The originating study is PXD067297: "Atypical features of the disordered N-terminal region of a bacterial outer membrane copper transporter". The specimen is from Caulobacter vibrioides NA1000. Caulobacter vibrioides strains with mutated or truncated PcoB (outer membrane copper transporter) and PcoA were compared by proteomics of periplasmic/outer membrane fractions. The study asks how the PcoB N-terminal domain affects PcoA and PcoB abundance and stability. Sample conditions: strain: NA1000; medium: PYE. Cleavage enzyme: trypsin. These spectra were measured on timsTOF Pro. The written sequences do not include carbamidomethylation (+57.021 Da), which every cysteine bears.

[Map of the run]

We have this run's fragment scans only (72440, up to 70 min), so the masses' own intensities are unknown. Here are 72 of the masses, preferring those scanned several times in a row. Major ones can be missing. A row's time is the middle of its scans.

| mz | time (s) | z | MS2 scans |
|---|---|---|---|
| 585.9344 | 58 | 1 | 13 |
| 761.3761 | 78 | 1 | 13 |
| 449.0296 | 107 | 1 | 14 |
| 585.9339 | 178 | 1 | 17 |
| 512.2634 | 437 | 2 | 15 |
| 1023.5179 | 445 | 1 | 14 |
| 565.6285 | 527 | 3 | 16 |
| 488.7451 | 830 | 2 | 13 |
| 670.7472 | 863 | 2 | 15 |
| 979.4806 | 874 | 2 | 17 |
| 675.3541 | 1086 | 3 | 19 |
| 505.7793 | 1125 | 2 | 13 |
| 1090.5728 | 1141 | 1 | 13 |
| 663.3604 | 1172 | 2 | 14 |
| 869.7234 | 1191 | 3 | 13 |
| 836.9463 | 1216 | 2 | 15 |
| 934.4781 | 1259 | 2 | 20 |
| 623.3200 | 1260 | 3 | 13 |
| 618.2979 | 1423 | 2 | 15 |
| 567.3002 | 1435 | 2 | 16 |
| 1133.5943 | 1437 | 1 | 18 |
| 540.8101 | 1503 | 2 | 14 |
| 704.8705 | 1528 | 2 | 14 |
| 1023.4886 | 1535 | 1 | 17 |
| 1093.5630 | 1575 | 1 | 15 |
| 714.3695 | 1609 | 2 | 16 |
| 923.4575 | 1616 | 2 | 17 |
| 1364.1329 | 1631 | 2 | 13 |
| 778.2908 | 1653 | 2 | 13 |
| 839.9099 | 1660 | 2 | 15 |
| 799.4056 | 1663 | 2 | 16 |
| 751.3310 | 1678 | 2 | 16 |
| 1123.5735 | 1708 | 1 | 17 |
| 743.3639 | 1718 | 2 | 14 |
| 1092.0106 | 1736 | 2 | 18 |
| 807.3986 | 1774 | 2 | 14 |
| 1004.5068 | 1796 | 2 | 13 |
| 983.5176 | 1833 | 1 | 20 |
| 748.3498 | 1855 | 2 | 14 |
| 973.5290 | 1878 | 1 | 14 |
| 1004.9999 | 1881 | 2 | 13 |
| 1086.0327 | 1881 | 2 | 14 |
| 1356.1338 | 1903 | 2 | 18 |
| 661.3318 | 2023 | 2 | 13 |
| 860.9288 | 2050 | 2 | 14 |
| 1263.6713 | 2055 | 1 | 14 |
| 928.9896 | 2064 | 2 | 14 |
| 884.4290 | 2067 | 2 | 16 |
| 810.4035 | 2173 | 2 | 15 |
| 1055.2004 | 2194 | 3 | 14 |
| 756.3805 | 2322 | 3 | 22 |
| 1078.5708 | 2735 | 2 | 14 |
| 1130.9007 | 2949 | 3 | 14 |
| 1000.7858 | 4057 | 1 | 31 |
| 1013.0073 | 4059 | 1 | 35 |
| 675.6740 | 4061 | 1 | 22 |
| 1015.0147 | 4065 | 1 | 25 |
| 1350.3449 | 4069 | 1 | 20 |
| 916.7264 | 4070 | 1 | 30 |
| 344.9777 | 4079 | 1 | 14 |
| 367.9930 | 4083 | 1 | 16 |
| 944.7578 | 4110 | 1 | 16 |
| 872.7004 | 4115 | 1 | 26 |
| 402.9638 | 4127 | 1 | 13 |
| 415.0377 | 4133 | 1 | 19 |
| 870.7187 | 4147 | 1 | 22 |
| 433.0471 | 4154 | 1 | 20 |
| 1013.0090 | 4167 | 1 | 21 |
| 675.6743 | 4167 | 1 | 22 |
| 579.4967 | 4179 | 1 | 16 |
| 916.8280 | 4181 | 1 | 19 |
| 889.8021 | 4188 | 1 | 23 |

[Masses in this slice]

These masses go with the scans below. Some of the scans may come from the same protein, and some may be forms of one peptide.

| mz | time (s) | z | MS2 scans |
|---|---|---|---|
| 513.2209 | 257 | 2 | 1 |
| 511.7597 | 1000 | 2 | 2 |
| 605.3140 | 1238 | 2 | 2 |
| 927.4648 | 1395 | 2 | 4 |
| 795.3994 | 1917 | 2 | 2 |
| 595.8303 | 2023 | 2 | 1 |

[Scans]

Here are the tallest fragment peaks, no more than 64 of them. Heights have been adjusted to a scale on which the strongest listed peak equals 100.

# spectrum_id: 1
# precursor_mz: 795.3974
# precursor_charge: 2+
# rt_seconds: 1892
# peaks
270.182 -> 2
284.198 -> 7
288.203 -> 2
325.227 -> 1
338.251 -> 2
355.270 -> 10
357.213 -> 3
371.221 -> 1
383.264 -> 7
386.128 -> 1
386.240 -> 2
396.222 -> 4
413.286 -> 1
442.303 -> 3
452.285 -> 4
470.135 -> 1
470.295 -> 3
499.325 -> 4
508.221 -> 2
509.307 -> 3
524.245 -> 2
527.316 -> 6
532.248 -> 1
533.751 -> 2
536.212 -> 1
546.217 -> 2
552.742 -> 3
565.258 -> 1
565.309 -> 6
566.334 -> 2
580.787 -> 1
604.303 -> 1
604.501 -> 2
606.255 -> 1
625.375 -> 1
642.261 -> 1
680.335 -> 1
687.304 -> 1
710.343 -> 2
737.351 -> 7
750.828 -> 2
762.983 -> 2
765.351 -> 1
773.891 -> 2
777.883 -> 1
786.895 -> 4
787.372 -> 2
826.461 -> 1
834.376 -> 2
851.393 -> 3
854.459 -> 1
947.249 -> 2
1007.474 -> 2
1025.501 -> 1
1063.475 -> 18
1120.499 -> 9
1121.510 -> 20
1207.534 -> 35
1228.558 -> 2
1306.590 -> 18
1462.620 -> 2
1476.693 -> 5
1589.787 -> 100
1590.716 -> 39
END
Identified fragments: precursor at 1589.787; y12 at 1207.534; b13-H2O at 1121.510; y10 at 1063.475; y13 at 1306.590; a4 at 355.270; y11 at 1120.499; b4 at 383.264; b3 at 284.198; y7 at 737.351; y5 at 565.309; b6 at 527.316; y15 at 1476.693; a6 at 499.325; b5-H2O at 452.285; precursor-NH3++ at 786.895; b5 at 470.295; a5 at 442.303; int. GLVS at 357.213; y8 at 851.393; b6-H2O at 509.307; y14++ at 710.343; b11-H2O at 1007.474; int. GLV at 270.182; y8-NH3 at 834.376; y2 at 288.203; y10++ at 532.248; b11 at 1025.501; y6 at 680.335
Best match: IGLVSGPDNGDGGYIR
Probability: 0.99
Alternatives: none found

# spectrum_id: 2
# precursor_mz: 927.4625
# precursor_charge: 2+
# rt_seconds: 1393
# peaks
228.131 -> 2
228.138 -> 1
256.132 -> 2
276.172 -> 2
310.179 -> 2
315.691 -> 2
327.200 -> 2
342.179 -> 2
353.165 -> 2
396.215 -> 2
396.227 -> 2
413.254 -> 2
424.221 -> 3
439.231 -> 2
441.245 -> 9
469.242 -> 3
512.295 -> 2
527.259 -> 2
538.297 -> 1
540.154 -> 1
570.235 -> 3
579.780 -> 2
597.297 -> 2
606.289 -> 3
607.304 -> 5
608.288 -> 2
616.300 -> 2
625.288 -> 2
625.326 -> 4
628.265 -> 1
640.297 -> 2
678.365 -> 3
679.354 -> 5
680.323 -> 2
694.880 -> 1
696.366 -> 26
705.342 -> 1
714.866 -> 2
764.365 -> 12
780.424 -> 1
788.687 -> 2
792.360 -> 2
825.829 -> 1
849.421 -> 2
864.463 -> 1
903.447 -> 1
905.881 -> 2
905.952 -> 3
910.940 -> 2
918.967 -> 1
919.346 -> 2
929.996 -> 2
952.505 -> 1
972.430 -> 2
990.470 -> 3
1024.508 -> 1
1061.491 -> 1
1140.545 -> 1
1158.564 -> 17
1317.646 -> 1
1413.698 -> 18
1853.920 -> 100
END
Identified fragments: precursor at 1853.920; b8 at 696.366; y15 at 1413.698; y12 at 1158.564; y16++ at 764.365; b5 at 441.245; b8-NH3 at 679.354; b7 at 625.326; b8-H2O at 678.365; y13-H2O++ at 606.289; b5-NH3 at 424.221; y10 at 990.470; b3 at 228.131; y12++ at 579.780; y18++ at 849.421; b4 at 327.200; b6 at 538.297; y11 at 1061.491; y12-H2O at 1140.545; y9 at 903.447; b10 at 864.463; precursor-NH3++ at 918.967; y7 at 705.342
Best match: GVAVNPSAPASPTVTDDGAK
Probability: 0.99
Alternatives: none found

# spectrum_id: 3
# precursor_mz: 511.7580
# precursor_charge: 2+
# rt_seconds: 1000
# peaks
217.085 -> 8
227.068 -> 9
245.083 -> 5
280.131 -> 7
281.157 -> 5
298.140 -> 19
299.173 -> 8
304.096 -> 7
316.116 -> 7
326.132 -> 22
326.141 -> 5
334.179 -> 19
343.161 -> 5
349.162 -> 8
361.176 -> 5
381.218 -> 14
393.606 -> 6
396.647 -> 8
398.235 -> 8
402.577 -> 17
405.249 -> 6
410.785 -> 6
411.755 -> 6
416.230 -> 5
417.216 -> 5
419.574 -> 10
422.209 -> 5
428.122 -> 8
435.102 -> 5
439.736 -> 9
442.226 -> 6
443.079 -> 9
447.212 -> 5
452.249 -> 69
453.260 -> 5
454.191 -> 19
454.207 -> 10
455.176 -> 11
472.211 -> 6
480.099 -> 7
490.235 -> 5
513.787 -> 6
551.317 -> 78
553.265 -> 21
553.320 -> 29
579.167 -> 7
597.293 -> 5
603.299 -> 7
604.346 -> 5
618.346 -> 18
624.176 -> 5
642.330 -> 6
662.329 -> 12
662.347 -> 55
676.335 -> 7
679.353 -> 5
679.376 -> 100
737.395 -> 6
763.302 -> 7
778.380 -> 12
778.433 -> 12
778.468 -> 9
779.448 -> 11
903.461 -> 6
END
Identified fragments: y6 at 679.376; y5 at 551.317; y4 at 452.249; y6-NH3 at 662.347; b3-H2O at 326.132; b5-H2O at 553.265; b4-H2O at 454.191; y3 at 381.218; y7 at 778.433; b4-NH3 at 455.176; b2-H2O at 227.068; int. QVA at 299.173; a2 at 217.085; b4 at 472.211; int. DVQV at 442.226; int. DVQ at 343.161
Best match: EDVQVAYAK
Probability: 0.99
Alternatives: none found

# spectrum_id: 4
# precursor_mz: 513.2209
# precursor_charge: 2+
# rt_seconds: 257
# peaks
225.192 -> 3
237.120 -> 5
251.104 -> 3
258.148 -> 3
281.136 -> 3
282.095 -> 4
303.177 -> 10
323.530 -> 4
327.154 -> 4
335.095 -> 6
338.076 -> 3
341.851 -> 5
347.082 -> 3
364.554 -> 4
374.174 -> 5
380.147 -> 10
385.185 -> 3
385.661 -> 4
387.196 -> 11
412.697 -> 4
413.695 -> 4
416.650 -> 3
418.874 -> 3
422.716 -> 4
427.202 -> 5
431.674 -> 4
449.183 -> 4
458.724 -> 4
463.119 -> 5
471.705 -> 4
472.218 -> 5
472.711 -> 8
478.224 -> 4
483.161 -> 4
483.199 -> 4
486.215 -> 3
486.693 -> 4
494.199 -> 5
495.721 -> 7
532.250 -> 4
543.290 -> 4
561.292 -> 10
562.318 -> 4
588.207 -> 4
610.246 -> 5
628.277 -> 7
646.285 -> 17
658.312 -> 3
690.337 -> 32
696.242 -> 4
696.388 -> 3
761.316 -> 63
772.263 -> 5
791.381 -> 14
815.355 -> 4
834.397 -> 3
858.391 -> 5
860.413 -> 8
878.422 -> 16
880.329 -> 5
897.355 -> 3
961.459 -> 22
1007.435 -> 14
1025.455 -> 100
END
Identified fragments: y6 at 761.316; y5 at 646.285; b3 at 380.147; y2 at 303.177; y5-H2O at 628.277; a2 at 237.120; y4 at 532.250
Best match: TYDNNDQR
Probability: 0.90
Alternatives: none found

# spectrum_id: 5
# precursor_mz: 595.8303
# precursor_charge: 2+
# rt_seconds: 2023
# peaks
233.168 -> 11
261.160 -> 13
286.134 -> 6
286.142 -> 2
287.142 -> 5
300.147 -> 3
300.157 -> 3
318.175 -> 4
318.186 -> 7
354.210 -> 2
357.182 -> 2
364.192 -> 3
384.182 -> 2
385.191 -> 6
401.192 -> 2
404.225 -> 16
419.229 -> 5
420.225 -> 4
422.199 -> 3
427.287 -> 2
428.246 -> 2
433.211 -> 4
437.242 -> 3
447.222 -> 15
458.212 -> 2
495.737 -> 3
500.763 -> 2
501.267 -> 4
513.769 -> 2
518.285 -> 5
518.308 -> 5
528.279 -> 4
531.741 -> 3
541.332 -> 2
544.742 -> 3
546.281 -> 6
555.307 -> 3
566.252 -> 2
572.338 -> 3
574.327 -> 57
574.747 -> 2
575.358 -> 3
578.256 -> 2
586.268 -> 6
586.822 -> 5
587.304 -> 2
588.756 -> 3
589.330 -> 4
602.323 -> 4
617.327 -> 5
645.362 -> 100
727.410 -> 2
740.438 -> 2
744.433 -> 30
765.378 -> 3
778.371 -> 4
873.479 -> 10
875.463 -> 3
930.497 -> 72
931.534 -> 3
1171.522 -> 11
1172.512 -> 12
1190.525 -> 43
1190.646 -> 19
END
Identified fragments: y7 at 645.362; y10 at 930.497; y6 at 574.327; y8 at 744.433; precursor at 1190.646; y4 at 404.225; b4 at 447.222; b2 at 261.160; a2 at 233.168; y9 at 873.479; a4 at 419.229; b6 at 617.327; precursor-H2O++ at 586.822; b5-H2O at 528.279; a6 at 589.330; y9++ at 437.242; y8-NH3 at 727.410
Best match: FLGEVAGLSAAR
Probability: 0.99
Alternatives: none found

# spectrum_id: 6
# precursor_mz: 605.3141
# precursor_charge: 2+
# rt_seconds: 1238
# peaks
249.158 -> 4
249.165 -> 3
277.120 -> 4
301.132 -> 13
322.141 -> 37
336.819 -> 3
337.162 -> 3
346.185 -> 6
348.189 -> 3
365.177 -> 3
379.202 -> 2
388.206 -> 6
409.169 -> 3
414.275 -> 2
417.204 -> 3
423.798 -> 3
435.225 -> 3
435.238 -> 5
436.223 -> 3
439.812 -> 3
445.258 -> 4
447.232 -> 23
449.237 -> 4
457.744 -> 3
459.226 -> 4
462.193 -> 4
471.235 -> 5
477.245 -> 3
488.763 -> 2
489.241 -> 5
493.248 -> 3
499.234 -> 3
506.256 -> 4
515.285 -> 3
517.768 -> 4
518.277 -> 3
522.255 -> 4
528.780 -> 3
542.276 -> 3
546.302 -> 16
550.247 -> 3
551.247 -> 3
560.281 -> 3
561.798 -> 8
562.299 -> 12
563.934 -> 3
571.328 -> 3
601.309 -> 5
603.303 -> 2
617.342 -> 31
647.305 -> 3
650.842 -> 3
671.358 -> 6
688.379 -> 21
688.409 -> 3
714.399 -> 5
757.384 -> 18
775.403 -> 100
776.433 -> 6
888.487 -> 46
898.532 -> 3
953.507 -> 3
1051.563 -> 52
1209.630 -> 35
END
Identified fragments: y7 at 775.403; y9 at 1051.563; y8 at 888.487; b3 at 322.141; precursor at 1209.630; y5 at 617.342; y3 at 447.232; y6 at 688.379; y4 at 546.302; int. YH at 301.132; y10++ at 561.798; y6-NH3 at 671.358; y7++ at 388.206; int. AVYH at 471.235; b5 at 522.255; y9-NH3++ at 517.768; int. AYL at 348.189; b4 at 435.225; y7-H2O++ at 379.202
Best match: SAYLSAAVYHK
Probability: 0.99
Alternatives: none found

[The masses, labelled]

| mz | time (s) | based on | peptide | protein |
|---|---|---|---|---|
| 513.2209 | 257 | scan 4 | TYDNNDQR | malA |
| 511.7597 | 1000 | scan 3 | EDVQVAYAK | malA |
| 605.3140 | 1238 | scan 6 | SAYLSAAVYHK | malA |
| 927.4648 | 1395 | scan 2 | GVAVNPSAPASPTVTDDGAK | malA |
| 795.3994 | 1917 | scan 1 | IGLVSGPDNGDGGYIR | malA |
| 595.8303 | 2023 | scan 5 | FLGEVAGLSAAR | malA |

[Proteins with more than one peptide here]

- Scans 1, 2, 3, 4, 5 and 6: 6 peptides of TonB-dependent maltose outer membrane transporter malA (malA, A0A0H3C8W8). These scans cover residues 562-570, 599-618, 705-715, 750-765, 840-851 and 894-901 of its 921 residues.